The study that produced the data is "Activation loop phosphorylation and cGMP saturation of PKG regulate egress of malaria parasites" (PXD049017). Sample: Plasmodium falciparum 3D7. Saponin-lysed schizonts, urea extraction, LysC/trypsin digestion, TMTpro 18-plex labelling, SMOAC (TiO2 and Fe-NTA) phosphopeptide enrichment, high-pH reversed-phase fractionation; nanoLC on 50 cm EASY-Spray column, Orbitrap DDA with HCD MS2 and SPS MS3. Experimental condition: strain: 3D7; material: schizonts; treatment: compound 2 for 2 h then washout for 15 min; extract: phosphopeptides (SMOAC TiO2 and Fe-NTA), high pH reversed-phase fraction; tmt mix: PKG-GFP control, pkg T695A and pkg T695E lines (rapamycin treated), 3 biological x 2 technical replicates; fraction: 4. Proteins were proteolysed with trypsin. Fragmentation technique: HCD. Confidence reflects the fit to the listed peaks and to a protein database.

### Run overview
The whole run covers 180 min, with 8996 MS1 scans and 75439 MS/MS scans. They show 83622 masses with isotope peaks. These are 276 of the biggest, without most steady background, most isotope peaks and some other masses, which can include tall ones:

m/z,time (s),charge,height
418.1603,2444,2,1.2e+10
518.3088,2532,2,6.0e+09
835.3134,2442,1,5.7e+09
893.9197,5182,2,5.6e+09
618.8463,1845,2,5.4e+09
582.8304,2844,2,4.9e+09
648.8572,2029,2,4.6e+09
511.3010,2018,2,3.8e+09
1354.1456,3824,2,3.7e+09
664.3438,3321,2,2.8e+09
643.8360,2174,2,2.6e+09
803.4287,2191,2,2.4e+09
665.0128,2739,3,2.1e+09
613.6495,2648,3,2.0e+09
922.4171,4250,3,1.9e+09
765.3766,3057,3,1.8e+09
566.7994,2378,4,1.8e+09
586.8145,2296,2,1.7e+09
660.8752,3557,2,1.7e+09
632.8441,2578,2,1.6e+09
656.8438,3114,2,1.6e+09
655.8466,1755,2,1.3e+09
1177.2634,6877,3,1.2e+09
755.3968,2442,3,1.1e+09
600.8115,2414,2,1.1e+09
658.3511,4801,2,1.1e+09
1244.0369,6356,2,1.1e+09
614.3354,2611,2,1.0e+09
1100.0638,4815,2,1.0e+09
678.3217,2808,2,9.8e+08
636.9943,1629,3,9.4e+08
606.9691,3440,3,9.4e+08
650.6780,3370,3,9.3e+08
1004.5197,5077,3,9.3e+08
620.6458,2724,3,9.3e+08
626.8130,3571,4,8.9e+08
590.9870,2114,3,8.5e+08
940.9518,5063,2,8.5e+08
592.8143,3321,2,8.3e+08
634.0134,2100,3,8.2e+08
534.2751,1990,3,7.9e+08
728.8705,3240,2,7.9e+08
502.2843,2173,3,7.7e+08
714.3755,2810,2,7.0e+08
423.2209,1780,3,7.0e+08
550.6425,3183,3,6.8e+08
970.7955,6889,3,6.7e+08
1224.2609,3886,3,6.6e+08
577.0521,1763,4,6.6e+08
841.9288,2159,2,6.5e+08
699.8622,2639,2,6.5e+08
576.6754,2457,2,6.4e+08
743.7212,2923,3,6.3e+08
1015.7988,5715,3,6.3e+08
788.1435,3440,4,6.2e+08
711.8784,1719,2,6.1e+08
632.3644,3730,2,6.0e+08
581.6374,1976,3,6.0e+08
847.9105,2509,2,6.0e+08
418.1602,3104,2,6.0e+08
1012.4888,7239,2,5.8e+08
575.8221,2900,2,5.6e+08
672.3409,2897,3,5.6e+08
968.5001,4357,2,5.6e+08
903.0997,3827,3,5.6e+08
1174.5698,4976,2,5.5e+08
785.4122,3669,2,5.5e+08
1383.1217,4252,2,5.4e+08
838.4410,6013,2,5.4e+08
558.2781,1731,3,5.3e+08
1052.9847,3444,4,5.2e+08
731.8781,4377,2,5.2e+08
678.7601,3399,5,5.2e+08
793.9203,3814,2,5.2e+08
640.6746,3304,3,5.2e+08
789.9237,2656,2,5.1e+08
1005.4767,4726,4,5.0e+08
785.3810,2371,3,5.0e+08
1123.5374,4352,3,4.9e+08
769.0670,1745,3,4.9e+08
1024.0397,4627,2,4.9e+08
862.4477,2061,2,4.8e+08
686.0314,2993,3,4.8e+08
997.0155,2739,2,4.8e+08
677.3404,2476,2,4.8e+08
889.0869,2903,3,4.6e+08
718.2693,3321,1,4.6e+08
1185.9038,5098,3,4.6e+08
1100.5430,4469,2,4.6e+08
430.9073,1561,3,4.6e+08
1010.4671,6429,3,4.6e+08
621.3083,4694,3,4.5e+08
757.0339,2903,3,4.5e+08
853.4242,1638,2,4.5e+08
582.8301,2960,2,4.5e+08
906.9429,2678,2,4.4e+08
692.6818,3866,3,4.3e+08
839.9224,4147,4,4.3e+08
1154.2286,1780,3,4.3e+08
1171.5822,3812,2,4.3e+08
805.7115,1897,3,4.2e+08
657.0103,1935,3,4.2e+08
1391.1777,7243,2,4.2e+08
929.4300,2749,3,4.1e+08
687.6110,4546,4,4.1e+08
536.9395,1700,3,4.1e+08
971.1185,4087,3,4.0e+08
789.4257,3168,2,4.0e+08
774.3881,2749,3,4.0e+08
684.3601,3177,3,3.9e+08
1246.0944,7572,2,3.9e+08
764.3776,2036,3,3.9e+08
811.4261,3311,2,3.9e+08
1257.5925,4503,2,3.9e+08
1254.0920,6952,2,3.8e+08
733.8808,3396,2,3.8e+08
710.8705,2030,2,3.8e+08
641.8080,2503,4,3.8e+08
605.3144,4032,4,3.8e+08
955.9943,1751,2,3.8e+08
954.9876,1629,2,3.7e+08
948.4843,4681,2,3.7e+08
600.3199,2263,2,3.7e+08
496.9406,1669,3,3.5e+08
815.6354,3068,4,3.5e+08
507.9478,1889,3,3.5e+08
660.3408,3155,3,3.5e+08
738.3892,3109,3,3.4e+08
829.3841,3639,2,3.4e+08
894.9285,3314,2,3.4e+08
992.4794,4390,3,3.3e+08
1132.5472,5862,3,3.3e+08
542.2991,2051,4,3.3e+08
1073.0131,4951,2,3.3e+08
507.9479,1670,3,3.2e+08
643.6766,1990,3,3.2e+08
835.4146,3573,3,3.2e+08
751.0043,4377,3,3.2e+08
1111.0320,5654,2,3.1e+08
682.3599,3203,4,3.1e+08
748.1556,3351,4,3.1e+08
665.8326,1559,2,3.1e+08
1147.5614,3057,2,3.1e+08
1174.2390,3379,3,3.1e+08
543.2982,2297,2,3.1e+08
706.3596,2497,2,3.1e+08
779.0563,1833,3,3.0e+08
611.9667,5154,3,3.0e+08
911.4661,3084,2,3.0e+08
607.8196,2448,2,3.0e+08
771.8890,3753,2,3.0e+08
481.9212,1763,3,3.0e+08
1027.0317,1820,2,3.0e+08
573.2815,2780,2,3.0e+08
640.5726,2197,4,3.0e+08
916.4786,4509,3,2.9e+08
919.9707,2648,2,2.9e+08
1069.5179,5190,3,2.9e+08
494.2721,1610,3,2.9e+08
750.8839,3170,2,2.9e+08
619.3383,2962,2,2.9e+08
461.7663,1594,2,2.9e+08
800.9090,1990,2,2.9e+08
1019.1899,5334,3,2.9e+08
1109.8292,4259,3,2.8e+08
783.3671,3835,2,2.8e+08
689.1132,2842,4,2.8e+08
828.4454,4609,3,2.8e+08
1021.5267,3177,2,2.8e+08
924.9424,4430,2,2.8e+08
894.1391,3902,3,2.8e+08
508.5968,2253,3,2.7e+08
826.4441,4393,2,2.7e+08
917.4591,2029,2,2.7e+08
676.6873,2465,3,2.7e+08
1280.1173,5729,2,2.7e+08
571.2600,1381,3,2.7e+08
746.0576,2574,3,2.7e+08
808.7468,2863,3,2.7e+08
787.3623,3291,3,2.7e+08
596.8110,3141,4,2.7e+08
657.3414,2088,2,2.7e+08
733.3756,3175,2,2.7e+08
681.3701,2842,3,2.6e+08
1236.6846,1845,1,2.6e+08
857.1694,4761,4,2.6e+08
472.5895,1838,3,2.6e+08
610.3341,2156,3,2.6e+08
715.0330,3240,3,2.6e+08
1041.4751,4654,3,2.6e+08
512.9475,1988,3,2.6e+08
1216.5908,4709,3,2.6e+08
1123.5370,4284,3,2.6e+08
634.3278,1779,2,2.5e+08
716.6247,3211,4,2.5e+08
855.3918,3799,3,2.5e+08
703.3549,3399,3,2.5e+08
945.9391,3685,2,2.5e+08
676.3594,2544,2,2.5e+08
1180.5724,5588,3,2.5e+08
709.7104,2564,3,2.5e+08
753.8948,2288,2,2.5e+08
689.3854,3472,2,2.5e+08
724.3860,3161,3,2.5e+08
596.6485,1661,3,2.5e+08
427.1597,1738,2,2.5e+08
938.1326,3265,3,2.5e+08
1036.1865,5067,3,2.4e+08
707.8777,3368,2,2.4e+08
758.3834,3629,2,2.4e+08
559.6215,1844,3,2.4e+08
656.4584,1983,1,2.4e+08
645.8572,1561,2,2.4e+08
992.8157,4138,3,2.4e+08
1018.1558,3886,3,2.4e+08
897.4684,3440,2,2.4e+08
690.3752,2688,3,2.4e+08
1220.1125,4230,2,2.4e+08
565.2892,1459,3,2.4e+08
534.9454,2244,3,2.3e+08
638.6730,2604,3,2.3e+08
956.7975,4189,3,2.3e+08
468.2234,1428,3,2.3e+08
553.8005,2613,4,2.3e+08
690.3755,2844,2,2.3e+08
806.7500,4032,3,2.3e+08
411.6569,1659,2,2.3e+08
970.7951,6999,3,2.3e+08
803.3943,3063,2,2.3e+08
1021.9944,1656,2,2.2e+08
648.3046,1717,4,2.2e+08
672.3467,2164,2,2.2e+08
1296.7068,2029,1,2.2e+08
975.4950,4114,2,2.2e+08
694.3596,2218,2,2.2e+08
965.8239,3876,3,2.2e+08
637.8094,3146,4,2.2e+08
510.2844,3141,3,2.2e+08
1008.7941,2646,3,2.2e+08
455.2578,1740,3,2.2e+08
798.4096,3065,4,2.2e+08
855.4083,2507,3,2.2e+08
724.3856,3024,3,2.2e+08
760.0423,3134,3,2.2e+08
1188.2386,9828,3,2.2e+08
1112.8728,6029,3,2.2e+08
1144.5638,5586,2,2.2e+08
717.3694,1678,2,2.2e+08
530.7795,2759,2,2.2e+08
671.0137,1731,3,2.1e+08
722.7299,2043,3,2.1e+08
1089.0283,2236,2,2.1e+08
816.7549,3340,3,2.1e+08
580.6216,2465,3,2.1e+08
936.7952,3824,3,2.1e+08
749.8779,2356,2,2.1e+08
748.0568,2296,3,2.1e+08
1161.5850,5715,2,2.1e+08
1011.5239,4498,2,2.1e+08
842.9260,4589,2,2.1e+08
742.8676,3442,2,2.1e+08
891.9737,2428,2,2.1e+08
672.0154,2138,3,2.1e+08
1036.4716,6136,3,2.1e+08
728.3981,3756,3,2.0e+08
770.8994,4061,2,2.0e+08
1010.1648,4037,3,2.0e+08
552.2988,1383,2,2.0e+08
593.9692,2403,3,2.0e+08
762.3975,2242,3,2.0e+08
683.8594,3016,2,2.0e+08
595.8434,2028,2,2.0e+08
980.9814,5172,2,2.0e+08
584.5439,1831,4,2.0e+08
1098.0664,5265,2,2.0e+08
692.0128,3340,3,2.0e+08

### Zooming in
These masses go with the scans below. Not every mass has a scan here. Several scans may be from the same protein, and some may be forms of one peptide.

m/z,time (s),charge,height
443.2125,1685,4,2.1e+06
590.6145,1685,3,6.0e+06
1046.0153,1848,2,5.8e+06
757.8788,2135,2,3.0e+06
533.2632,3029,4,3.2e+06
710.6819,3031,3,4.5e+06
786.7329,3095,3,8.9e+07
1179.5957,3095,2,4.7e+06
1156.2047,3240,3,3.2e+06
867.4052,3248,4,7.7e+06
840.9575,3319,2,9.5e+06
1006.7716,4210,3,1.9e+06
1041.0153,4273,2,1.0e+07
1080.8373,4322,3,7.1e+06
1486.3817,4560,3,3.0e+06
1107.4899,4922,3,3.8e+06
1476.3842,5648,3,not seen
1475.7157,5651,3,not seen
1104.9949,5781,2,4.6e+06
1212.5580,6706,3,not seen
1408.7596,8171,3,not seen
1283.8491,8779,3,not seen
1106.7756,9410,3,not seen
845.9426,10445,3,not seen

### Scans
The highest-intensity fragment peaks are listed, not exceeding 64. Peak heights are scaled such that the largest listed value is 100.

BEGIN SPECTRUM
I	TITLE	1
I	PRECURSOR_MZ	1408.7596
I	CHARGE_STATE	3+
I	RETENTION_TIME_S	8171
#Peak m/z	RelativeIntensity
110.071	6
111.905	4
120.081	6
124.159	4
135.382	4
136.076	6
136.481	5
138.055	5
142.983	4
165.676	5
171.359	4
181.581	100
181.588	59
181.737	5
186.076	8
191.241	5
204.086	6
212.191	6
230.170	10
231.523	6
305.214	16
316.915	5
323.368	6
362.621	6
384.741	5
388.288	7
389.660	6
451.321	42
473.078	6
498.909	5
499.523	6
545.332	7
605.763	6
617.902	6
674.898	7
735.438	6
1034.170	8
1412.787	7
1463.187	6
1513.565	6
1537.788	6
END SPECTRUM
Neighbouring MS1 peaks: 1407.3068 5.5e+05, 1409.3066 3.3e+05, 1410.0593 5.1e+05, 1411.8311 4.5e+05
Candidate: none found

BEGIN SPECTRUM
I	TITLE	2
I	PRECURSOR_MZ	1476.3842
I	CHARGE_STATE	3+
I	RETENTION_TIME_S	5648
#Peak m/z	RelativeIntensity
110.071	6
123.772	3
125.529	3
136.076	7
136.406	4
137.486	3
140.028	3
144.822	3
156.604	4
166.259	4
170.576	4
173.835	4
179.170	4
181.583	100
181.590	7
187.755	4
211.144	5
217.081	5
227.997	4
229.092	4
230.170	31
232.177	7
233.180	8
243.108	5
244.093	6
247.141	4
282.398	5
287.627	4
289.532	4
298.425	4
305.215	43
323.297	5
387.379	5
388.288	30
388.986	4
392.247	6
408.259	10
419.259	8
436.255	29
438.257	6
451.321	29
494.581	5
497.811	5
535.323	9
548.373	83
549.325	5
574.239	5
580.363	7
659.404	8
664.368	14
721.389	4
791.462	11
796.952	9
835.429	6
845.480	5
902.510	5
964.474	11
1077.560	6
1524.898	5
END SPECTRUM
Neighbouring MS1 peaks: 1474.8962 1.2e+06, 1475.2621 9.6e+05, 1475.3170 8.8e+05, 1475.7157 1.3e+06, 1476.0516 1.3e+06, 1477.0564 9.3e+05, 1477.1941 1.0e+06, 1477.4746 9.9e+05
Candidate: (tmtpro)-MVEGNEIK(tmtpro)T(ph)PIIQSEMDNNDQENSTQNEPK(tmtpro) isolated at M+2
Match confidence: low
Not ruled out: (tmtpro)-MVEGNEIK(tmtpro)T(ph)PIIQSEMDN(deam)NDQENSTQNEPK(tmtpro) isolated at M+1 (very low); (tmtpro)-MVEGNEIK(tmtpro)T(ph)PIIQSEMDNN(deam)DQENSTQNEPK(tmtpro) isolated at M+1 (very low); (tmtpro)-MVEGNEIK(tmtpro)T(ph)PIIQSEMDNNDQEN(deam)STQNEPK(tmtpro) isolated at M+1 (very low)
The 1 Da shift has two readings: isotope or deamidation.
From: Uncharacterized protein (PF3D7_1028600, Q8IJB8), if the peptide is right
Fragment annotation for the first candidate: y1 = 451.321; y2 = 548.373; y4 = 791.462; b1 = 436.255; b2 = 535.323; b3 = 664.368; b4 = 721.389; b5 = 835.429; b6 = 964.474; b7 = 1077.560; y3-H2O = 659.404; b9-H3PO4++ = 796.952; b10-H3PO4++ = 845.480; a1 = 408.259; intact tag = 305.215

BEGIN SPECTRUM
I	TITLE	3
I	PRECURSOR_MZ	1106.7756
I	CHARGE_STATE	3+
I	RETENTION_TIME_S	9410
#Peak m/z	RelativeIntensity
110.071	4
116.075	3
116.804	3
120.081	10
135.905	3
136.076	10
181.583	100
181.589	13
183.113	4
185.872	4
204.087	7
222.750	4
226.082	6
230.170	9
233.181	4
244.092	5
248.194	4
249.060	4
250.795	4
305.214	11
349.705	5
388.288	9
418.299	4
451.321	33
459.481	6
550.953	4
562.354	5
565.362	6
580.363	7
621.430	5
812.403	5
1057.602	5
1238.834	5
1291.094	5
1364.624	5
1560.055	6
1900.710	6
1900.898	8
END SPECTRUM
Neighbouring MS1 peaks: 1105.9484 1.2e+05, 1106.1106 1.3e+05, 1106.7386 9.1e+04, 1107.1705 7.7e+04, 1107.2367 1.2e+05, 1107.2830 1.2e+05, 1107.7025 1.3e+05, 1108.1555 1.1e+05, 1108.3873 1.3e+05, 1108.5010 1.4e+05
Candidate: unidentified

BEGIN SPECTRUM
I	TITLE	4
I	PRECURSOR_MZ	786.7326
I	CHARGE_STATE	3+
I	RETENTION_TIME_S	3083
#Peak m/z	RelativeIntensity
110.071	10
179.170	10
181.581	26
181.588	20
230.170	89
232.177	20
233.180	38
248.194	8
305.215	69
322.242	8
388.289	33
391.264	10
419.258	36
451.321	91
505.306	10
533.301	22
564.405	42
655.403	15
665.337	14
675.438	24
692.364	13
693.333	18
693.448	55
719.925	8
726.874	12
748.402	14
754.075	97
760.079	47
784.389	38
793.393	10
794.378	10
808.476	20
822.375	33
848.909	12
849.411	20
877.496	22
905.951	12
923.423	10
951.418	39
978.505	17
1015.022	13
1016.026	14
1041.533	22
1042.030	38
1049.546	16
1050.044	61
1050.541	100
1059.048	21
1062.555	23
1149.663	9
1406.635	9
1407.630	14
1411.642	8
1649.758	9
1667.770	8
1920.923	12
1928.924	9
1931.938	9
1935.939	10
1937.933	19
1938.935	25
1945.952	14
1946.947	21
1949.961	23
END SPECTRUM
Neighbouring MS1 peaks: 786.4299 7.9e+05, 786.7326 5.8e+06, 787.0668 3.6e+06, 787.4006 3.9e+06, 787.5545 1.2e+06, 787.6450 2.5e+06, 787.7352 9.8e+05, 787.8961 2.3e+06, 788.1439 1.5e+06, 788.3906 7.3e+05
Candidate: (tmtpro)-NNC(cam)EEK(tmtpro)S(ph)DELK(tmtpro)
Match confidence: very high
Not ruled out: none
From: Uncharacterized protein (PF3D7_1028600, Q8IJB8)
Fragment annotation: y1 = 451.321; y2 = 564.405; y3 = 693.448; y4 = 808.476; b1 = 419.258; b2 = 533.301; b3 = 693.333; b4 = 822.375; b5 = 951.418; b6++ = 692.364; y3-H2O = 675.438; y5-H3PO4 = 877.496; y6-H3PO4++ = 655.403; y7-H3PO4++ = 719.925; b7-H3PO4++ = 726.874; b8-H3PO4++ = 784.389; b9-H3PO4++ = 848.909; a1 = 391.264; a2 = 505.306; a3 = 665.337; a4 = 794.378; a5 = 923.423; parent-H3PO4+++ = 754.075; intact tag = 305.215; b9-H3PO4++ 13C = 849.411

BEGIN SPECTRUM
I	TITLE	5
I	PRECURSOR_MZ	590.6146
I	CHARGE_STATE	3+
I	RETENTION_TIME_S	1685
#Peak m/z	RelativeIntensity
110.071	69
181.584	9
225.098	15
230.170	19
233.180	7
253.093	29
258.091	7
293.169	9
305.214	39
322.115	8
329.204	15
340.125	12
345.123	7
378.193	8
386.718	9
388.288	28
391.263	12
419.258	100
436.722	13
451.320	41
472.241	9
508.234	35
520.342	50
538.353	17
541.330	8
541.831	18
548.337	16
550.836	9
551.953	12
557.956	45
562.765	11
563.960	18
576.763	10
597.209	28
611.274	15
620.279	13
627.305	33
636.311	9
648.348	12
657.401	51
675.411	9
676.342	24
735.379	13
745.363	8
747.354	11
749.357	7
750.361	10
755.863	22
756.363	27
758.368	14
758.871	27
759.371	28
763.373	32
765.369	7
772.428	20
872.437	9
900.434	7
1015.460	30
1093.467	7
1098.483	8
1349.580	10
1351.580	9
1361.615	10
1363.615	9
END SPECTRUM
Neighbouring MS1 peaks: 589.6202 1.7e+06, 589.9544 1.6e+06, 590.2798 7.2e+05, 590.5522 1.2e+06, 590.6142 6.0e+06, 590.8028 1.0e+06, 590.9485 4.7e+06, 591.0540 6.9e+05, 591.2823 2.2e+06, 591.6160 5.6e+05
Candidate: (tmtpro)-NPC(cam)SHDHS(ph)K(tmtpro)
Match confidence: very high
Not ruled out: none
From: Peptidyl-prolyl cis-trans isomerase, putative (PF3D7_1111800, Q8IIP5)
Fragment annotation: y1 = 451.320; y3++ = 378.193; y8 = 1351.580; b1 = 419.258; b3 = 676.342; b4 = 763.373; b5 = 900.434; b6 = 1015.460; b6++ = 508.234; b7++ = 576.763; y2-H3PO4 = 520.342; y3-H3PO4 = 657.401; y3-H3PO4++ = 329.204; y4-H3PO4 = 772.428; y4-H3PO4++ = 386.718; y8-H3PO4++ = 627.305; b4-H2O = 745.363; b8-H3PO4++ = 611.274; a1 = 391.263; a3 = 648.348; a4 = 735.379; a5 = 872.437; parent-H3PO4+++ = 557.956; int(SH) = 225.098; int(HD) = 253.093; int(PC(cam)) = 258.091; int(SHD-H2O) = 322.115; int(SHD) = 340.125; int(PC(cam)S) = 345.123; int(PC(cam)SHD) = 597.209; imm(H) = 110.071; intact tag = 305.214

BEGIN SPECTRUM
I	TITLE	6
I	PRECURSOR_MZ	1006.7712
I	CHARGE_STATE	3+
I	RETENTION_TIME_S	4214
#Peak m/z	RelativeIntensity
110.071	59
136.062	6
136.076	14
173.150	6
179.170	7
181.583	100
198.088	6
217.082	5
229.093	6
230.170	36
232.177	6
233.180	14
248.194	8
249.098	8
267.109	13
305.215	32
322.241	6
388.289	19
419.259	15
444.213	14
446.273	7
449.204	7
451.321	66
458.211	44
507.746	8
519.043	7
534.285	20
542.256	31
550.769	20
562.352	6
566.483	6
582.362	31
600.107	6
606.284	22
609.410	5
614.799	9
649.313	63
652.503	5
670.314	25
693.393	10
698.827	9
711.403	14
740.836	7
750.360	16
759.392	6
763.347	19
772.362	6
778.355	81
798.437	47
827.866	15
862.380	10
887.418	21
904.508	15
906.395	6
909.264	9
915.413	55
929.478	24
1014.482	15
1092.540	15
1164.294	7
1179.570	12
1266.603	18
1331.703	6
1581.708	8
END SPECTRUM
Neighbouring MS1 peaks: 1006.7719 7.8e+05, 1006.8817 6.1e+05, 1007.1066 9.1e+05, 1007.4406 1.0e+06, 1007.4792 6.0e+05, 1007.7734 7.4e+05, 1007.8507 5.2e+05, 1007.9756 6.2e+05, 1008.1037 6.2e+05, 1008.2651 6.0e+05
Candidate: (tmtpro)-NDDEHVS(ph)QQGEESSYMSEMK(tmtpro)
Match confidence: very high
Not ruled out: none
From: Uncharacterized protein (PF3D7_1028600, Q8IJB8)
Fragment annotation: y1 = 451.321; y2 = 582.362; y3 = 711.403; y4 = 798.437; y5 = 929.478; y6 = 1092.540; y7 = 1179.570; y8 = 1266.603; y11 = 1581.708; b1 = 419.259; b2 = 534.285; b3 = 649.313; b4 = 778.355; b5 = 915.413; b5++ = 458.211; b6 = 1014.482; b6++ = 507.746; y3-H2O = 693.393; b5-H2O++ = 449.204; b7-H3PO4++ = 542.256; b8-H3PO4++ = 606.284; b9-H3PO4++ = 670.314; b10-H3PO4++ = 698.827; b11-H3PO4++ = 763.347; b12-H3PO4++ = 827.866; a4 = 750.360; a5 = 887.418; int(ES) = 217.082; int(EH-H2O) = 249.098; int(EH) = 267.109; imm(H) = 110.071; imm(Y) = 136.076; intact tag = 305.215

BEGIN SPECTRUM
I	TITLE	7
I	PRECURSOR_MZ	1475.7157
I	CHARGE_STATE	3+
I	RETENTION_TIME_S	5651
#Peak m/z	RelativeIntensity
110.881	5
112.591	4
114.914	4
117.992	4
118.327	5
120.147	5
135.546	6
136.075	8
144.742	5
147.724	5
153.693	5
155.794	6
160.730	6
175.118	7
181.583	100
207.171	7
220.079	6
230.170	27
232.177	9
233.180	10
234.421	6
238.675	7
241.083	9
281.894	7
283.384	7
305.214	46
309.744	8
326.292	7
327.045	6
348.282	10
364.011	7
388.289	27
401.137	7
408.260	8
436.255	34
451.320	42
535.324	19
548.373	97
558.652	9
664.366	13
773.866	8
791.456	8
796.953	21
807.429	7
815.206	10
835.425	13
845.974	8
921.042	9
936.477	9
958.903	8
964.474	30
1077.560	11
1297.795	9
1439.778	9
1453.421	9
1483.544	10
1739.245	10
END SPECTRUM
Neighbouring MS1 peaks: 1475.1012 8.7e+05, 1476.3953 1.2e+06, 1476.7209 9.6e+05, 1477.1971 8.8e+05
Candidate: (tmtpro)-MVEGNEIK(tmtpro)T(ph)PIIQSEMDNNDQENSTQNEPK(tmtpro)
Match confidence: high
Not ruled out: none
From: Uncharacterized protein (PF3D7_1028600, Q8IJB8)
Fragment annotation: y1 = 451.320; y2 = 548.373; y4 = 791.456; b1 = 436.255; b2 = 535.324; b3 = 664.366; b5 = 835.425; b6 = 964.474; b7 = 1077.560; b9-H3PO4++ = 796.953; a1 = 408.260; a6 = 936.477; intact tag = 305.214

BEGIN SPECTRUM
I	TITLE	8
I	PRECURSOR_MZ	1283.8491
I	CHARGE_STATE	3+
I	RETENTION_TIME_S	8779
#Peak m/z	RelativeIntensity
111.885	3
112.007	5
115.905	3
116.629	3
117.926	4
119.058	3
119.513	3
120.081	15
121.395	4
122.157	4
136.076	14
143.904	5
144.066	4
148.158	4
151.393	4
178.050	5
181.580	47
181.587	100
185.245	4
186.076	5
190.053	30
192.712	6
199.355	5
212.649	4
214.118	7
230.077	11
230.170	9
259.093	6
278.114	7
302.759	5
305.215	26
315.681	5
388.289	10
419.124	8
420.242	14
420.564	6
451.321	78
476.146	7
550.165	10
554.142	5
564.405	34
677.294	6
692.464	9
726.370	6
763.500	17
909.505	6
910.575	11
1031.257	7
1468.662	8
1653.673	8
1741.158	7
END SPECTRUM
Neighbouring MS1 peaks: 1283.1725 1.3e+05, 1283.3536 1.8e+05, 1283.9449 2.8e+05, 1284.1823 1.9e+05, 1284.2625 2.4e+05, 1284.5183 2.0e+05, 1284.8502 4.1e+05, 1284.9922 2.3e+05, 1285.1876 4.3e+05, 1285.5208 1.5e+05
Candidate: unidentified

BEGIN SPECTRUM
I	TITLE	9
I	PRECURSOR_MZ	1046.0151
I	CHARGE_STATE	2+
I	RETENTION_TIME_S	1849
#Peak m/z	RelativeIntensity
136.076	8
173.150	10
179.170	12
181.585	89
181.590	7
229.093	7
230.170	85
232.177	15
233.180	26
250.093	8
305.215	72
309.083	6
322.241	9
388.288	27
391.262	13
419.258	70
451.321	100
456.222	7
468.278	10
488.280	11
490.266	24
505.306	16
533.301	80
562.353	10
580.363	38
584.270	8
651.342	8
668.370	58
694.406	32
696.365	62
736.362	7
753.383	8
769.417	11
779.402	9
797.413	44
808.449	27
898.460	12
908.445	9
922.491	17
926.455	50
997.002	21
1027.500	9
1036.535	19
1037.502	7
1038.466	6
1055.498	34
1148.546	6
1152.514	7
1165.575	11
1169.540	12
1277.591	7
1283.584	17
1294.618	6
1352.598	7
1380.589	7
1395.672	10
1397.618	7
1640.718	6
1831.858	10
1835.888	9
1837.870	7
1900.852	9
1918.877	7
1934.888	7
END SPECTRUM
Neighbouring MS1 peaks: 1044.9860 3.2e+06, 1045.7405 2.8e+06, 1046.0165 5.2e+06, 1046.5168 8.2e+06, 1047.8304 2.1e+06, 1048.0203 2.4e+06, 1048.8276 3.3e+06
Candidate: (tmtpro)-NNYTEENNNNEK(tmtpro)
Match confidence: very high
Not ruled out: none
From: Uncharacterized protein (PF3D7_0815500, Q8IAZ2)
Fragment annotation: y1 = 451.321; y2 = 580.363; y3 = 694.406; y4 = 808.449; y5 = 922.491; y6 = 1036.535; y7 = 1165.575; y8 = 1294.618; y9 = 1395.672; b1 = 419.258; b2 = 533.301; b3 = 696.365; b4 = 797.413; b5 = 926.455; b6 = 1055.498; b7 = 1169.540; b8 = 1283.584; b9 = 1397.618; b11 = 1640.718; y2-H2O = 562.353; y7-NH3 = 1148.546; y8-NH3 = 1277.591; b4-H2O = 779.402; b5-H2O = 908.445; b6-NH3 = 1038.466; b7-NH3 = 1152.514; b9-NH3 = 1380.589; a1 = 391.262; a2 = 505.306; a3 = 668.370; a4 = 769.417; a5 = 898.460; a6 = 1027.500; parent-NH3++ = 1037.502; int(NN) = 229.093; imm(Y) = 136.076; intact tag = 305.215

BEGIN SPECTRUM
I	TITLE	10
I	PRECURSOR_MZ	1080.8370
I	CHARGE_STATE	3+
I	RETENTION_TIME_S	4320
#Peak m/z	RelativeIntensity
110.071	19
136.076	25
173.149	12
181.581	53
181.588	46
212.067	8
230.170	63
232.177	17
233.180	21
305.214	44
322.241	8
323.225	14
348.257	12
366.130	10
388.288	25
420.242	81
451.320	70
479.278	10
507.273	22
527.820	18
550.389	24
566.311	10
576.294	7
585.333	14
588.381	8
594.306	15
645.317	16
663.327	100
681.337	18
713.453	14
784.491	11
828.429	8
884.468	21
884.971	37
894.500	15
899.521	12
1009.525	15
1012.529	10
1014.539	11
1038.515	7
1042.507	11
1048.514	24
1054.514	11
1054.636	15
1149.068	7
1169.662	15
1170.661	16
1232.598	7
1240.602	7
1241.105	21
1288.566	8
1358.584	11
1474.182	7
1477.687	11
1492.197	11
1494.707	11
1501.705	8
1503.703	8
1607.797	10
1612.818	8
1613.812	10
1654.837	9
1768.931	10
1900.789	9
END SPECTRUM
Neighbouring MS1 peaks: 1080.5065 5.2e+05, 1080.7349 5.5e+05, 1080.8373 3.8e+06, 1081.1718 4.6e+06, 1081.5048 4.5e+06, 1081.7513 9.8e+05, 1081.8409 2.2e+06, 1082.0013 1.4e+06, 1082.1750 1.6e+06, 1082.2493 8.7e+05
Candidate: (tmtpro)-DSSSPS(ph)YSYDINQQDDRNAYVK(tmtpro)
Match confidence: low
Not ruled out: (tmtpro)-DSSS(ph)PSYSYDINQQDDRNAYVK(tmtpro) (very low); (tmtpro)-DSSSPSYS(ph)YDINQQDDRNAYVK(tmtpro) (very low); (tmtpro)-DSSSPSY(ph)SYDINQQDDRNAYVK(tmtpro) (very low)
Too few site-determining ions to place the modification firmly.
From: Uncharacterized protein (PF3D7_1469800, Q8IKD9)
Fragment annotation for the first candidate: y1 = 451.320; y2 = 550.389; y3 = 713.453; y4 = 784.491; y6 = 1054.636; y6++ = 527.820; y7 = 1169.662; y7++ = 585.333; y11 = 1654.837; y12++ = 884.468; b1 = 420.242; b2 = 507.273; b3 = 594.306; b4 = 681.337; b3-H2O = 576.294; b4-H2O = 663.327; a2 = 479.278; a3 = 566.311; int(SYD) = 366.130; imm(Y) = 136.076; intact tag = 305.214; y12++ 13C = 884.971; y7 13C = 1170.661

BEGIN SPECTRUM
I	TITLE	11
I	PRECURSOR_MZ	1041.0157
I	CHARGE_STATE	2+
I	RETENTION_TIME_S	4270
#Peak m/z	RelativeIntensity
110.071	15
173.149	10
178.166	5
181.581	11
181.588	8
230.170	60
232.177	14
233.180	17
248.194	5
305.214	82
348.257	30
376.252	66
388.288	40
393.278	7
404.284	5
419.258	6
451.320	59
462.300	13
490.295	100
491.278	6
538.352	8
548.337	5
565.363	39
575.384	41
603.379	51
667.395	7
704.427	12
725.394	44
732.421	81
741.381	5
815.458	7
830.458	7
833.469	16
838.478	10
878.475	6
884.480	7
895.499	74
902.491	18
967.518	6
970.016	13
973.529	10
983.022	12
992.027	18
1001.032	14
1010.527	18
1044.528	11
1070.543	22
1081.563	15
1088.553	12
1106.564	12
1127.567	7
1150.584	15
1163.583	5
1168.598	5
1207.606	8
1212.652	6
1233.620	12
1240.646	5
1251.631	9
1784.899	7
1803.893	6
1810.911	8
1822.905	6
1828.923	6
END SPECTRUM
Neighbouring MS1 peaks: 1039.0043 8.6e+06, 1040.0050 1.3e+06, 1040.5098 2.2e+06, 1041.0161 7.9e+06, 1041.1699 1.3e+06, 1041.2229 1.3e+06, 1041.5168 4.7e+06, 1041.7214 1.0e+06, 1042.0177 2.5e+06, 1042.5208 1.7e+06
Candidate: (tmtpro)-ANIETS(ph)ADGLC(cam)NK(tmtpro)
Match confidence: very high
Not ruled out: none
From: U3 small nucleolar RNA-associated protein 4, putative (PF3D7_1333600, Q8IDZ2)
Fragment annotation: y1 = 451.320; y2 = 565.363; y3 = 725.394; y4 = 838.478; y5 = 895.499; y6 = 1010.527; y7 = 1081.563; b1 = 376.252; b2 = 490.295; b3 = 603.379; b4 = 732.421; b5 = 833.469; y2-NH3 = 548.337; y5-NH3 = 878.475; y8-H3PO4 = 1150.584; y9-H3PO4 = 1251.631; b5-H2O = 815.458; b6-H3PO4 = 902.491; b7-H3PO4 = 973.529; b8-H3PO4 = 1088.553; a1 = 348.257; a2 = 462.300; a3 = 575.384; a4 = 704.427; parent-H3PO4++ = 992.027; intact tag = 305.214

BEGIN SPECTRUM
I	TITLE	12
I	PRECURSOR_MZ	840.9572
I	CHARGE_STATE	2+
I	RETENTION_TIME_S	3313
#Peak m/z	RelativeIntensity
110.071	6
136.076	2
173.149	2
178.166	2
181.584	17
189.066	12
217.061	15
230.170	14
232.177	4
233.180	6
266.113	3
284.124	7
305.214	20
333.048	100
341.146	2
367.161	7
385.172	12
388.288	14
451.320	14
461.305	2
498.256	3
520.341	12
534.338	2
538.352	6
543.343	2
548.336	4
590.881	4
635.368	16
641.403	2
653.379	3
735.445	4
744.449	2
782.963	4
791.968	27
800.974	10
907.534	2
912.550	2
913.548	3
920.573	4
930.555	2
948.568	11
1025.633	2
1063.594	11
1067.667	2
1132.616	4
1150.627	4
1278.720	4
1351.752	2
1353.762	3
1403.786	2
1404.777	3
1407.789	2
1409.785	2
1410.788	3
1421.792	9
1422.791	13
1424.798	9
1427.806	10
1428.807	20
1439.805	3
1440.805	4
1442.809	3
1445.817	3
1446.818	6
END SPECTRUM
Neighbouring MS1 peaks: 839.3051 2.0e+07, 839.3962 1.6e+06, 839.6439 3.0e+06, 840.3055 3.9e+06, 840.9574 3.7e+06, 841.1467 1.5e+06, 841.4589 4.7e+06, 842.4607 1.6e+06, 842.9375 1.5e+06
Candidate: (ac)-ASTTLK(tmtpro)DS(ph)K(tmtpro)
Match confidence: very high
Not ruled out: none
From: Uncharacterized protein (PF3D7_1449600, Q8IKX9)
Fragment annotation: y1 = 451.320; y5 = 1278.720; b6 = 948.568; b7 = 1063.594; y2-H3PO4 = 520.341; y3-H3PO4 = 635.368; y4-H3PO4 = 1067.667; y4-H3PO4++ = 534.338; y5-H3PO4++ = 590.881; y6-H3PO4++ = 641.403; y8-H3PO4++ = 735.445; b3-H2O = 284.124; b4-H2O = 385.172; b5-H2O = 498.256; b6-H2O = 930.555; b8-H3PO4 = 1132.616; a6 = 920.573; parent-H3PO4++ = 791.968; intact tag = 305.214

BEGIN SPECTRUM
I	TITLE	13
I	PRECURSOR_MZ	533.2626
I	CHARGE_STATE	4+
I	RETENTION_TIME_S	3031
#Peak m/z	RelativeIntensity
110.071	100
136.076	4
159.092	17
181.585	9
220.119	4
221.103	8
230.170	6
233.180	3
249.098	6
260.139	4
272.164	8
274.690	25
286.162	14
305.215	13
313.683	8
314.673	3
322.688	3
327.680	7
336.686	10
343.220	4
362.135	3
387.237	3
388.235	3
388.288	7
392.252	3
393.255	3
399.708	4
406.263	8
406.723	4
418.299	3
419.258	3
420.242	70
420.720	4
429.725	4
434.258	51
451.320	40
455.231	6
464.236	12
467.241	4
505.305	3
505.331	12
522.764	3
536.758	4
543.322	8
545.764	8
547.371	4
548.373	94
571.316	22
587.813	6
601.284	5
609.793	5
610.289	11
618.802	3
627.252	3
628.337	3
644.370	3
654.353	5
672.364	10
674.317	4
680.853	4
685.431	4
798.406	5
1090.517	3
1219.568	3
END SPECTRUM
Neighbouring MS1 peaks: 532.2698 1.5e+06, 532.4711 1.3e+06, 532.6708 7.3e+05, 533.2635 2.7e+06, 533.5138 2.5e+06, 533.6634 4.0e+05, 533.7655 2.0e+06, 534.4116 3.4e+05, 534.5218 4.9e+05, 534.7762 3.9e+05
Candidate: (tmtpro)-EHTWS(ph)YEQHPK(tmtpro)
Match confidence: very high
Not ruled out: none
From: U3 small nucleolar RNA-associated protein 4, putative (PF3D7_1333600, Q8IDZ2)
Fragment annotation: y1 = 451.320; y2 = 548.373; y2++ = 274.690; y3 = 685.431; y3++ = 343.220; b1 = 434.258; b2 = 571.316; b2++ = 286.162; b3 = 672.364; b3++ = 336.686; b4++ = 429.725; y7-H3PO4++ = 587.813; y8-H3PO4++ = 680.853; b3-H2O = 654.353; b3-H2O++ = 327.680; b4-H2O++ = 420.720; b5-H3PO4++ = 464.236; b6-H3PO4++ = 545.764; b7-H3PO4 = 1219.568; b7-H3PO4++ = 610.289; b8-H3PO4++ = 674.317; a1 = 406.263; a2 = 543.322; a3 = 644.370; imm(H) = 110.071; imm(Y) = 136.076; imm(W) = 159.092; intact tag = 305.215

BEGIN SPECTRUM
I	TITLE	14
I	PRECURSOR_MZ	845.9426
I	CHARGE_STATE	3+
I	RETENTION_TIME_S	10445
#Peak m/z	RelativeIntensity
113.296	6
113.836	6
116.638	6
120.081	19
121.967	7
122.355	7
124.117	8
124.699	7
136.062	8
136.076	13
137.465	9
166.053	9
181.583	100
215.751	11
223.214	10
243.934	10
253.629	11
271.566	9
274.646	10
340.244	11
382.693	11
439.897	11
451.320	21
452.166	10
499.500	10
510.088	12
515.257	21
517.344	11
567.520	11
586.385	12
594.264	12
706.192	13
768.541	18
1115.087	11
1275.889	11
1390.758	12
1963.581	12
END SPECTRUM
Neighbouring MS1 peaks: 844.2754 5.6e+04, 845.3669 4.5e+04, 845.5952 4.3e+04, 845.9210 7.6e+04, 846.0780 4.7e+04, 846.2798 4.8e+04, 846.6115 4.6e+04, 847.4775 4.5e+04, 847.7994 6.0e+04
Candidate: no confident match

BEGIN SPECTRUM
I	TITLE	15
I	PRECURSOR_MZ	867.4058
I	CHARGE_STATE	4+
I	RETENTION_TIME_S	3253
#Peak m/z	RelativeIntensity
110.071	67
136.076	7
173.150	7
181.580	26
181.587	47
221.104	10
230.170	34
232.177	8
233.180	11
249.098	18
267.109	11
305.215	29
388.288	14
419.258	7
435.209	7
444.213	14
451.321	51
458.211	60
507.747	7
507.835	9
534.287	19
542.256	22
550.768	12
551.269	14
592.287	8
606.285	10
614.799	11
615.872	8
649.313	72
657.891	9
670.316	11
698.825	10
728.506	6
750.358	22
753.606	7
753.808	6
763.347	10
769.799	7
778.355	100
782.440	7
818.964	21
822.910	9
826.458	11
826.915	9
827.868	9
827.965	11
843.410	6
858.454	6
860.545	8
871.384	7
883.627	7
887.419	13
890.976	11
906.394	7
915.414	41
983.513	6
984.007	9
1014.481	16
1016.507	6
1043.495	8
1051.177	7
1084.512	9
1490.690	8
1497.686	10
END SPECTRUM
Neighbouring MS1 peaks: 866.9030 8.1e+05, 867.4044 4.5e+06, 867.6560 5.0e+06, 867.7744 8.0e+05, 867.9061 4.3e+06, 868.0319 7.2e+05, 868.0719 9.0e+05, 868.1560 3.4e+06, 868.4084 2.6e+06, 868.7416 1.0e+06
Compared with scan 6, the neutral mass is about 448.30 Da heavier. Shared peaks include that scan's b2, b3, b4, b5, b5++, b6, b6++ and y1.
Candidate: (tmtpro)-NDDEHVS(ph)QQGEESSYM(ox)SEMK(tmtpro)K(tmtpro)
Match confidence: very high
Not ruled out: none
From: Uncharacterized protein (PF3D7_1028600, Q8IJB8)
Fragment annotation: y1 = 451.321; y2 = 883.627; y3++ = 507.835; y5++ = 615.872; b1 = 419.258; b2 = 534.287; b3 = 649.313; b4 = 778.355; b5 = 915.414; b5++ = 458.211; b6 = 1014.481; b6++ = 507.747; b7-H3PO4++ = 542.256; b8-H3PO4++ = 606.285; b9-H3PO4++ = 670.316; b10-H3PO4++ = 698.825; b11-H3PO4++ = 763.347; b12-H3PO4++ = 827.868; b13-H3PO4++ = 871.384; a4 = 750.358; a5 = 887.419; int(EH-H2O) = 249.098; int(EH) = 267.109; imm(H) = 110.071; imm(Y) = 136.076; intact tag = 305.215

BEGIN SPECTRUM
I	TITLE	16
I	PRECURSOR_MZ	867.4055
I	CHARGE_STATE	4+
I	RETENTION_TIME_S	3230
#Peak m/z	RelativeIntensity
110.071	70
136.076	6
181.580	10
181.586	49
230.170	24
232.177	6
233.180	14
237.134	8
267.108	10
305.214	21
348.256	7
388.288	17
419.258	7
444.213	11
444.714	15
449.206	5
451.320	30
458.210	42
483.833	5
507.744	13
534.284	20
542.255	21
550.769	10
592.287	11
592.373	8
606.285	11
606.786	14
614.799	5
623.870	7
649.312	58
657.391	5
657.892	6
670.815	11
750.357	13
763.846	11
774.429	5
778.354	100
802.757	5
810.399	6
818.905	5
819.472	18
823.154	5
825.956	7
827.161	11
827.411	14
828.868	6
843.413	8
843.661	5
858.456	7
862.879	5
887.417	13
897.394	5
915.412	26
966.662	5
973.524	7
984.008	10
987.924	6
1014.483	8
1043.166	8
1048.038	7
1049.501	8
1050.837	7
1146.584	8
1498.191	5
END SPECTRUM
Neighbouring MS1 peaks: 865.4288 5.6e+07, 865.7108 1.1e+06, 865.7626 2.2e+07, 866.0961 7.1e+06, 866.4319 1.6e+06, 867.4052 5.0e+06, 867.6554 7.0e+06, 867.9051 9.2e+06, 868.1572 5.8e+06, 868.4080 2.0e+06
The same precursor as scan 15 and at about the same time. A modification may sit on another residue here, which would move the fragments between the two sites. The peaks in common include that scan's b2, b3, b4, b5, b5++, b6, b6++ and y1.
Candidate: (tmtpro)-NDDEHVS(ph)QQGEESSYMSEM(ox)K(tmtpro)K(tmtpro)
Match confidence: high
Not ruled out: (tmtpro)-NDDEHVS(ph)QQGEESSYM(ox)SEMK(tmtpro)K(tmtpro) (very low)
Too few site-determining ions to place the modification firmly.
From: Uncharacterized protein (PF3D7_1028600, Q8IJB8)
Fragment annotation for the first candidate: y1 = 451.320; y5++ = 623.870; b1 = 419.258; b2 = 534.284; b3 = 649.312; b4 = 778.354; b5 = 915.412; b5++ = 458.210; b6 = 1014.483; b6++ = 507.744; y3-CH4SO = 966.662; b5-H2O++ = 449.206; b7-H3PO4++ = 542.255; b8-H3PO4++ = 606.285; a4 = 750.357; a5 = 887.417; int(HV) = 237.134; int(EH) = 267.108; imm(H) = 110.071; imm(Y) = 136.076; intact tag = 305.214; b8-H3PO4++ 13C = 606.786

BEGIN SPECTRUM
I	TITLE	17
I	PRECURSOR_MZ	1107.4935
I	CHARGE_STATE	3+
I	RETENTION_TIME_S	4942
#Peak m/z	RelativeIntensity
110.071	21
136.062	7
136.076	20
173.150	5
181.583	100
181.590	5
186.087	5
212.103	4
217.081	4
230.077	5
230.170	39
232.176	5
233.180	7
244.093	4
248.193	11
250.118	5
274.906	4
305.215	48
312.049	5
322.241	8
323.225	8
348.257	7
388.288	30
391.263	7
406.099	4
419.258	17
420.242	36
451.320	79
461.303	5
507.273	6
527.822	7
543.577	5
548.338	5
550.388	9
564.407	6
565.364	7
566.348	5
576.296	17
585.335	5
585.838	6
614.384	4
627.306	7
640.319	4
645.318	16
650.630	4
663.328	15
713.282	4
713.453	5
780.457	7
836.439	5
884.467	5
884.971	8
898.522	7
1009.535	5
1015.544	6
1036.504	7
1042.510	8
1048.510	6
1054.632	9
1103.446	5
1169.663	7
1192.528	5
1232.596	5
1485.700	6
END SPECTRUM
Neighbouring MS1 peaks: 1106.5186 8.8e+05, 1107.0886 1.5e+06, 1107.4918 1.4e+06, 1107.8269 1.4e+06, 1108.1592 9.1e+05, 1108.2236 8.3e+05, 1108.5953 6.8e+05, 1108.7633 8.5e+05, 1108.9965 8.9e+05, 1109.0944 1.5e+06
Candidate: (tmtpro)-DSSS(ph)PSYS(ph)YDINQQDDRNAYVK(tmtpro)
Match confidence: very low
Not ruled out: (tmtpro)-DSSS(ph)PS(ph)YSYDINQQDDRNAYVK(tmtpro) (very low); (tmtpro)-DSSS(ph)PSY(ph)SYDINQQDDRNAYVK(tmtpro) (very low); (tmtpro)-DSS(ph)SPS(ph)YSYDINQQDDRNAYVK(tmtpro) (very low)
Too few site-determining ions to place the modification firmly.
From: Uncharacterized protein (PF3D7_1469800, Q8IKD9), if the peptide is right
Fragment annotation for the first candidate: y1 = 451.320; y2 = 550.388; y3 = 713.453; y5 = 898.522; y6 = 1054.632; y6++ = 527.822; y7 = 1169.663; y7++ = 585.335; y12++ = 884.467; b1 = 420.242; b2 = 507.273; b3-H2O = 576.296; b4-H3PO4 = 663.328; imm(Y) = 136.076; intact tag = 305.215; y7++ 13C = 585.838; y12++ 13C = 884.971

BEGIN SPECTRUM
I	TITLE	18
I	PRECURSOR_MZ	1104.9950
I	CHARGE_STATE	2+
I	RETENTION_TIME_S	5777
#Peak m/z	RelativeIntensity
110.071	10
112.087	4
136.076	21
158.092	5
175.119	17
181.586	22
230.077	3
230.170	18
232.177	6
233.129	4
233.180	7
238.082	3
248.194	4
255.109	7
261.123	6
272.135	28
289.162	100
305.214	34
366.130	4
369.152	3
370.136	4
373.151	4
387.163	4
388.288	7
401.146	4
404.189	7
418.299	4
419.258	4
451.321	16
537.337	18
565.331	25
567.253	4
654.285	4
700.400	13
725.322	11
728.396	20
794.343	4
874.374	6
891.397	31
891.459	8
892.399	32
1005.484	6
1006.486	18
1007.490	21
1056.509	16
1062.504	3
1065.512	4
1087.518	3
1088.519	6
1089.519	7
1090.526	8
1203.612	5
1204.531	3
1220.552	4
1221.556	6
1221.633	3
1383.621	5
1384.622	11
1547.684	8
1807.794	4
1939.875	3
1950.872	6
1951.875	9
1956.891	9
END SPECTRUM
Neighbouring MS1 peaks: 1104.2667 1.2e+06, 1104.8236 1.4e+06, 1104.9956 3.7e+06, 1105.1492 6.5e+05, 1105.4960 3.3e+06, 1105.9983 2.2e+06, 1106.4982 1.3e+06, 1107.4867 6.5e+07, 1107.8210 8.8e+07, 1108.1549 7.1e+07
Candidate: (tmtpro)-PYYYDTLPS(ph)ASYDNR
Match confidence: high
Not ruled out: none
From: Uncharacterized protein (PF3D7_1449600, Q8IKX9)
Fragment annotation: y1 = 175.119; y2 = 289.162; y3 = 404.189; y4 = 567.253; y5 = 654.285; y6 = 725.322; b2 = 565.331; b3 = 728.396; b4 = 891.459; b5 = 1006.486; y1-NH3 = 158.092; y2-NH3 = 272.135; y3-NH3 = 387.163; y7-H3PO4 = 794.343; y8-H3PO4 = 891.397; y11-H3PO4 = 1220.552; y12-H3PO4 = 1383.621; b6-H2O = 1089.519; a2 = 537.337; a3 = 700.400; int(DN) = 230.077; int(SYD) = 366.130; imm(R-NH3) = 112.087; imm(Y) = 136.076; intact tag = 305.214; y8-H3PO4 13C = 892.399; b5 13C = 1007.490; b6-H2O 13C = 1090.526

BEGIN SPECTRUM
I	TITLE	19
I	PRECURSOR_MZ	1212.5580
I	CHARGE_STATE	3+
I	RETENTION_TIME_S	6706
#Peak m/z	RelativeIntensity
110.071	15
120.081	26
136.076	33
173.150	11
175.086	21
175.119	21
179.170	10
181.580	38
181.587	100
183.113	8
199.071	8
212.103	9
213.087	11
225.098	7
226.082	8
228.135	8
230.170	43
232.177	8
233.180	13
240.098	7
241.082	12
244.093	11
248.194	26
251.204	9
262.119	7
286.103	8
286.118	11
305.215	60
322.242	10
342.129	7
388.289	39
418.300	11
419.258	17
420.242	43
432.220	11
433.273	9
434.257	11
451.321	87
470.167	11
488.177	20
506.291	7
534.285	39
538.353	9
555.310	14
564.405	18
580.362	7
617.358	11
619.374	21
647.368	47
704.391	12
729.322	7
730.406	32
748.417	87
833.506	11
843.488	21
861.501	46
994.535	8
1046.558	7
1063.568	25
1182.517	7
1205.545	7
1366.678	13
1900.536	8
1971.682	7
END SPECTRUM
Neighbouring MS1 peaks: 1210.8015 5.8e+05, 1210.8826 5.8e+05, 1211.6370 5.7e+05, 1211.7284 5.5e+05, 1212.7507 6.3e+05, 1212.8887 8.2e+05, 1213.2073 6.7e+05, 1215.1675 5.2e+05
Candidate: no reliable match

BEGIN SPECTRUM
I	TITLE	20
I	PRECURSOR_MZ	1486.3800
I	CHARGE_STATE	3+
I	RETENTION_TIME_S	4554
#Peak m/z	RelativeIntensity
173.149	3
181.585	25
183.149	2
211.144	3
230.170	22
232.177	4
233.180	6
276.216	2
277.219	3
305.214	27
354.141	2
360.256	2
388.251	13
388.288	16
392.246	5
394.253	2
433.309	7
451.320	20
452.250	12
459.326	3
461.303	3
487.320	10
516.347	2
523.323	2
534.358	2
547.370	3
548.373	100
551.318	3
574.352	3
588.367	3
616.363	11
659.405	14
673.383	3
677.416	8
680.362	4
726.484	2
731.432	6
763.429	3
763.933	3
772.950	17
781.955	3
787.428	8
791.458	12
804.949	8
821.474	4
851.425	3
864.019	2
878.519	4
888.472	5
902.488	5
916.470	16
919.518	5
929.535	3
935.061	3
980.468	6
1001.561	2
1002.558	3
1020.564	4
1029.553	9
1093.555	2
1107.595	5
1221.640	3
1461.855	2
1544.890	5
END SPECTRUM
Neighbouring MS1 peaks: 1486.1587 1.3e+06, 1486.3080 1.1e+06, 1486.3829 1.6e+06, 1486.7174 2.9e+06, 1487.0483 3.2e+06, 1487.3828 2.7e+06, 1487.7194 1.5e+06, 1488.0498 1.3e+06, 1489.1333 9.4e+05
Relative to scan 7, this peptide measures about 31.99 Da heavier. The peaks in common include that scan's y1, y2 and y4.
Candidate: (tmtpro)-M(ox)VEGNEIK(tmtpro)T(ph)PIIQSEM(ox)DNNDQENSTQNEPK(tmtpro)
Match confidence: high
Not ruled out: none
From: Uncharacterized protein (PF3D7_1028600, Q8IJB8)
Fragment annotation: y1 = 451.320; y2 = 548.373; y3 = 677.416; y4 = 791.458; y5 = 919.518; y6 = 1020.564; y7 = 1107.595; y8 = 1221.640; b1 = 452.250; b2 = 551.318; b3 = 680.362; b5 = 851.425; b6 = 980.468; b7 = 1093.555; b8++ = 763.429; y1-H2O = 433.309; y3-H2O = 659.405; y5-NH3 = 902.488; y6-H2O = 1002.558; b2-CH4SO = 487.320; b3-CH4SO = 616.363; b4-CH4SO = 673.383; b5-CH4SO = 787.428; b6-CH4SO = 916.470; b7-CH4SO = 1029.553; b8-CH4SO = 1461.855; b9-H3PO4++ = 804.949; a2 = 523.323; int(PI-CO) = 183.149; int(PI) = 211.144; intact tag = 305.214; b8++ 13C = 763.933

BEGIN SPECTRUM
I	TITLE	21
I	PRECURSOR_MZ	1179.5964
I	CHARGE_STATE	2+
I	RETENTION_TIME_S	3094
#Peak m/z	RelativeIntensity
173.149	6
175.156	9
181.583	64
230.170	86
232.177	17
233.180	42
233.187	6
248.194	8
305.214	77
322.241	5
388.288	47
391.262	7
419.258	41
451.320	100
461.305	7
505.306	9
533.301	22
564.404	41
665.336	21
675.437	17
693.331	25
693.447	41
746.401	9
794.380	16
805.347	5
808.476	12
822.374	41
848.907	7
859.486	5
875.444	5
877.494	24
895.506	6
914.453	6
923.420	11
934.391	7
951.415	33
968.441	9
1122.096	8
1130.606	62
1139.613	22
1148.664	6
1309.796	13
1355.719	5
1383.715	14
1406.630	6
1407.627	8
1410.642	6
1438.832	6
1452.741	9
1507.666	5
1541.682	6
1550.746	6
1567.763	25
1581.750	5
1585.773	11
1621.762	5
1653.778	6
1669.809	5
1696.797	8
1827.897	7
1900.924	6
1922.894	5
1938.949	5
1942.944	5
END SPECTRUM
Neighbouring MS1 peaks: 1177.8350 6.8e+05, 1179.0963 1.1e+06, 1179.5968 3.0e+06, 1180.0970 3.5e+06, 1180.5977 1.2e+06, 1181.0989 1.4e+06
The same neutral mass as scan 4, at another charge and at about the same time. The peaks in common include scan 4's b2, b3, b4, b5, y1, y2, y3 and y4.
Candidate: (tmtpro)-NNC(cam)EEK(tmtpro)S(ph)DELK(tmtpro)
Match confidence: very high
Not ruled out: none
From: Uncharacterized protein (PF3D7_1028600, Q8IJB8)
Fragment annotation: y1 = 451.320; y2 = 564.404; y3 = 693.447; y4 = 808.476; b1 = 419.258; b2 = 533.301; b3 = 693.331; b4 = 822.374; b5 = 951.415; b6 = 1383.715; y3-H2O = 675.437; y5-H3PO4 = 877.494; y6-H3PO4 = 1309.796; y7-H3PO4 = 1438.832; y10-NH3 = 1922.894; b4-NH3 = 805.347; b5-NH3 = 934.391; b7-H3PO4 = 1452.741; b8-H3PO4 = 1567.763; b9-H3PO4 = 1696.797; b9-H3PO4++ = 848.907; a1 = 391.262; a2 = 505.306; a3 = 665.336; a4 = 794.380; a5 = 923.420; a6 = 1355.719; parent-H3PO4++ = 1130.606; intact tag = 305.214

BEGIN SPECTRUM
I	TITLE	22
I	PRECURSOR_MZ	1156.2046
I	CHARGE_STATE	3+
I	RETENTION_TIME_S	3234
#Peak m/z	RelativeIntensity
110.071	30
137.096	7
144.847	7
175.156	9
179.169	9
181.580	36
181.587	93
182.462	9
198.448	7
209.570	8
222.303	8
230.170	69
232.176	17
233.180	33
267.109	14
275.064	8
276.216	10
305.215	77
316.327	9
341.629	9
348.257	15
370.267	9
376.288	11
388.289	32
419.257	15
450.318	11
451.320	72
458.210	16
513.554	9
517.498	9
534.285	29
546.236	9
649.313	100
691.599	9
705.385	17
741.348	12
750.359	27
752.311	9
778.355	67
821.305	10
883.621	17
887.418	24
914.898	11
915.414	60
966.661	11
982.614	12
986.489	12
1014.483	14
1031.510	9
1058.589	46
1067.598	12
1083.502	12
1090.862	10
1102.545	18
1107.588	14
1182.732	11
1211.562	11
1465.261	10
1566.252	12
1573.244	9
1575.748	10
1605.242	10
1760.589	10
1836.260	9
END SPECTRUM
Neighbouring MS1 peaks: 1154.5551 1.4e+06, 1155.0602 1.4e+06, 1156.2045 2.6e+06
Candidate: (tmtpro)-NDDEHVS(ph)QQGEESSYM(ox)SEMK(tmtpro)K(tmtpro)
Match confidence: low
Not ruled out: (tmtpro)-NDDEHVS(ph)QQGEESSYMSEM(ox)K(tmtpro)K(tmtpro) (very low); (tmtpro)-NDDEHVSQQGEESS(ph)YM(ox)SEMK(tmtpro)K(tmtpro) (very low); (tmtpro)-NDDEHVSQQGEES(ph)SYM(ox)SEMK(tmtpro)K(tmtpro) (very low)
Too few site-determining ions to place the modification firmly.
From: Uncharacterized protein (PF3D7_1028600, Q8IJB8)
Fragment annotation for the first candidate: y1 = 451.320; y2 = 883.621; b1 = 419.257; b2 = 534.285; b3 = 649.313; b4 = 778.355; b5 = 915.414; b5++ = 458.210; b6 = 1014.483; b7-H3PO4 = 1083.502; b8-H3PO4 = 1211.562; b14-H3PO4++ = 914.898; a4 = 750.359; a5 = 887.418; a6 = 986.489; imm(H) = 110.071; intact tag = 305.215

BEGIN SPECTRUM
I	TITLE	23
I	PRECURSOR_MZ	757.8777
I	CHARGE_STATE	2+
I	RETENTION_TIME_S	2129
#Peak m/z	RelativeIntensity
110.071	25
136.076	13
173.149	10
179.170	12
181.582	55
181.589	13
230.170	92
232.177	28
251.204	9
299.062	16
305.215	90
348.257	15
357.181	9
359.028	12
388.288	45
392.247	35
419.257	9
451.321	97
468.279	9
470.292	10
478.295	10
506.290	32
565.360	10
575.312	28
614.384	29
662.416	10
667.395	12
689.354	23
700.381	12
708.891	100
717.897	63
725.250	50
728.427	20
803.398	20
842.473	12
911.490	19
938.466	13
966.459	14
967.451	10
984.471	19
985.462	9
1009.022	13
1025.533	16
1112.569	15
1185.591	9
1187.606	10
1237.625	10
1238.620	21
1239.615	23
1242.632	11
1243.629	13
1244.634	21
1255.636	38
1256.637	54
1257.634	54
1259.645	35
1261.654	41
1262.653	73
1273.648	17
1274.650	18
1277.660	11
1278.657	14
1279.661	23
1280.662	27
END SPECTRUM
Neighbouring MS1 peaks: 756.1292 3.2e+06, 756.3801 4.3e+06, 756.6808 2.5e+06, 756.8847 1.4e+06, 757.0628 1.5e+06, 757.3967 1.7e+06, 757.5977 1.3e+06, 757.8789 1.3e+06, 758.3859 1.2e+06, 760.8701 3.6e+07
Candidate: (tmtpro)-SNS(ph)NNYK(tmtpro)
Match confidence: very high
Not ruled out: none
From: Uncharacterized protein (PF3D7_1366700, Q8ID41)
Fragment annotation: y1 = 451.321; y2 = 614.384; y3 = 728.427; y4 = 842.473; b1 = 392.247; b2 = 506.290; y5-H3PO4 = 911.490; y6-H3PO4 = 1025.533; b3-H3PO4 = 575.312; b4-H3PO4 = 689.354; b5-H3PO4 = 803.398; b6-H3PO4 = 966.459; a2 = 478.295; parent-H3PO4++ = 708.891; imm(Y) = 136.076; intact tag = 305.215

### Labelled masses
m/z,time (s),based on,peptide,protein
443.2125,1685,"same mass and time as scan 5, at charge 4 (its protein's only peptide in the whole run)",(tmtpro)-NPC(cam)SHDHS(ph)K(tmtpro),"Peptidyl-prolyl cis-trans isomerase, putative (Q8IIP5) (rests on one peptide)"
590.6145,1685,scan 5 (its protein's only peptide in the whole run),(tmtpro)-NPC(cam)SHDHS(ph)K(tmtpro),"Peptidyl-prolyl cis-trans isomerase, putative (Q8IIP5) (rests on one peptide)"
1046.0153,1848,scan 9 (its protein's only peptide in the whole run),(tmtpro)-NNYTEENNNNEK(tmtpro),Uncharacterized protein (Q8IAZ2) (rests on one peptide)
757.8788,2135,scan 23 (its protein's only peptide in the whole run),(tmtpro)-SNS(ph)NNYK(tmtpro),Uncharacterized protein (Q8ID41) (rests on one peptide)
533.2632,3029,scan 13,(tmtpro)-EHTWS(ph)YEQHPK(tmtpro),"U3 small nucleolar RNA-associated protein 4, putative (Q8IDZ2)"
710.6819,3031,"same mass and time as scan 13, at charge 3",(tmtpro)-EHTWS(ph)YEQHPK(tmtpro),"U3 small nucleolar RNA-associated protein 4, putative (Q8IDZ2)"
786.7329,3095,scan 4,(tmtpro)-NNC(cam)EEK(tmtpro)S(ph)DELK(tmtpro),Uncharacterized protein (Q8IJB8)
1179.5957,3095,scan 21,(tmtpro)-NNC(cam)EEK(tmtpro)S(ph)DELK(tmtpro),Uncharacterized protein (Q8IJB8)
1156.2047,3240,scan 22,(tmtpro)-NDDEHVS(ph)QQGEESSYM(ox)SEMK(tmtpro)K(tmtpro) (site uncertain),Uncharacterized protein (Q8IJB8)
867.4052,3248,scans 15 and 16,(tmtpro)-NDDEHVS(ph)QQGEESSYM(ox)SEMK(tmtpro)K(tmtpro),Uncharacterized protein (Q8IJB8)
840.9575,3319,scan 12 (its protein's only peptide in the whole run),(ac)-ASTTLK(tmtpro)DS(ph)K(tmtpro),Uncharacterized protein (Q8IKX9) (rests on one peptide)
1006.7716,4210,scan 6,(tmtpro)-NDDEHVS(ph)QQGEESSYMSEMK(tmtpro),Uncharacterized protein (Q8IJB8)
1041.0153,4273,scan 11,(tmtpro)-ANIETS(ph)ADGLC(cam)NK(tmtpro),"U3 small nucleolar RNA-associated protein 4, putative (Q8IDZ2)"
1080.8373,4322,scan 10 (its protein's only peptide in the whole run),(tmtpro)-DSSSPS(ph)YSYDINQQDDRNAYVK(tmtpro) (site uncertain),Uncharacterized protein (Q8IKD9) (rests on one peptide)
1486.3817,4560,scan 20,(tmtpro)-M(ox)VEGNEIK(tmtpro)T(ph)PIIQSEM(ox)DNNDQENSTQNEPK(tmtpro),Uncharacterized protein (Q8IJB8)
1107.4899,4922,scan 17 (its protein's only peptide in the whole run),(tmtpro)-DSSS(ph)PSYS(ph)YDINQQDDRNAYVK(tmtpro) (only a guess),"Uncharacterized protein (Q8IKD9), if the peptide is right (rests on one peptide)"
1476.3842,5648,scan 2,(tmtpro)-MVEGNEIK(tmtpro)T(ph)PIIQSEMDNNDQENSTQNEPK(tmtpro) isolated at M+2 (only a guess),"Uncharacterized protein (Q8IJB8), if the peptide is right"
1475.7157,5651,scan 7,(tmtpro)-MVEGNEIK(tmtpro)T(ph)PIIQSEMDNNDQENSTQNEPK(tmtpro),Uncharacterized protein (Q8IJB8)
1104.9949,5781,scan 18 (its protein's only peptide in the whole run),(tmtpro)-PYYYDTLPS(ph)ASYDNR,Uncharacterized protein (Q8IKX9) (rests on one peptide)
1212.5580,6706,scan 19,not assigned,-
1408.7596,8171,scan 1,not assigned,-
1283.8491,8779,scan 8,not assigned,-
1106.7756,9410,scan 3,not assigned,-
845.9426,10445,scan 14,not assigned,-

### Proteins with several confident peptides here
- Scans 4, 6, 7, 15, 16, 20, 21 and 22: 4 peptides of Uncharacterized protein (PF3D7_1028600, Q8IJB8). These scans cover residues 19-29, 47-67 and 115-144 of its 171 residues. Scan 2 may belong here too.
- Scans 11 and 13: 2 peptides of U3 small nucleolar RNA-associated protein 4, putative (PF3D7_1333600, Q8IDZ2). These scans cover residues 1118-1130 and 1255-1265 of its 1335 residues.
- Scans 12 and 18: 2 peptides of Uncharacterized protein (PF3D7_1449600, Q8IKX9). These scans cover residues 2-10 and 367-381 of its 504 residues.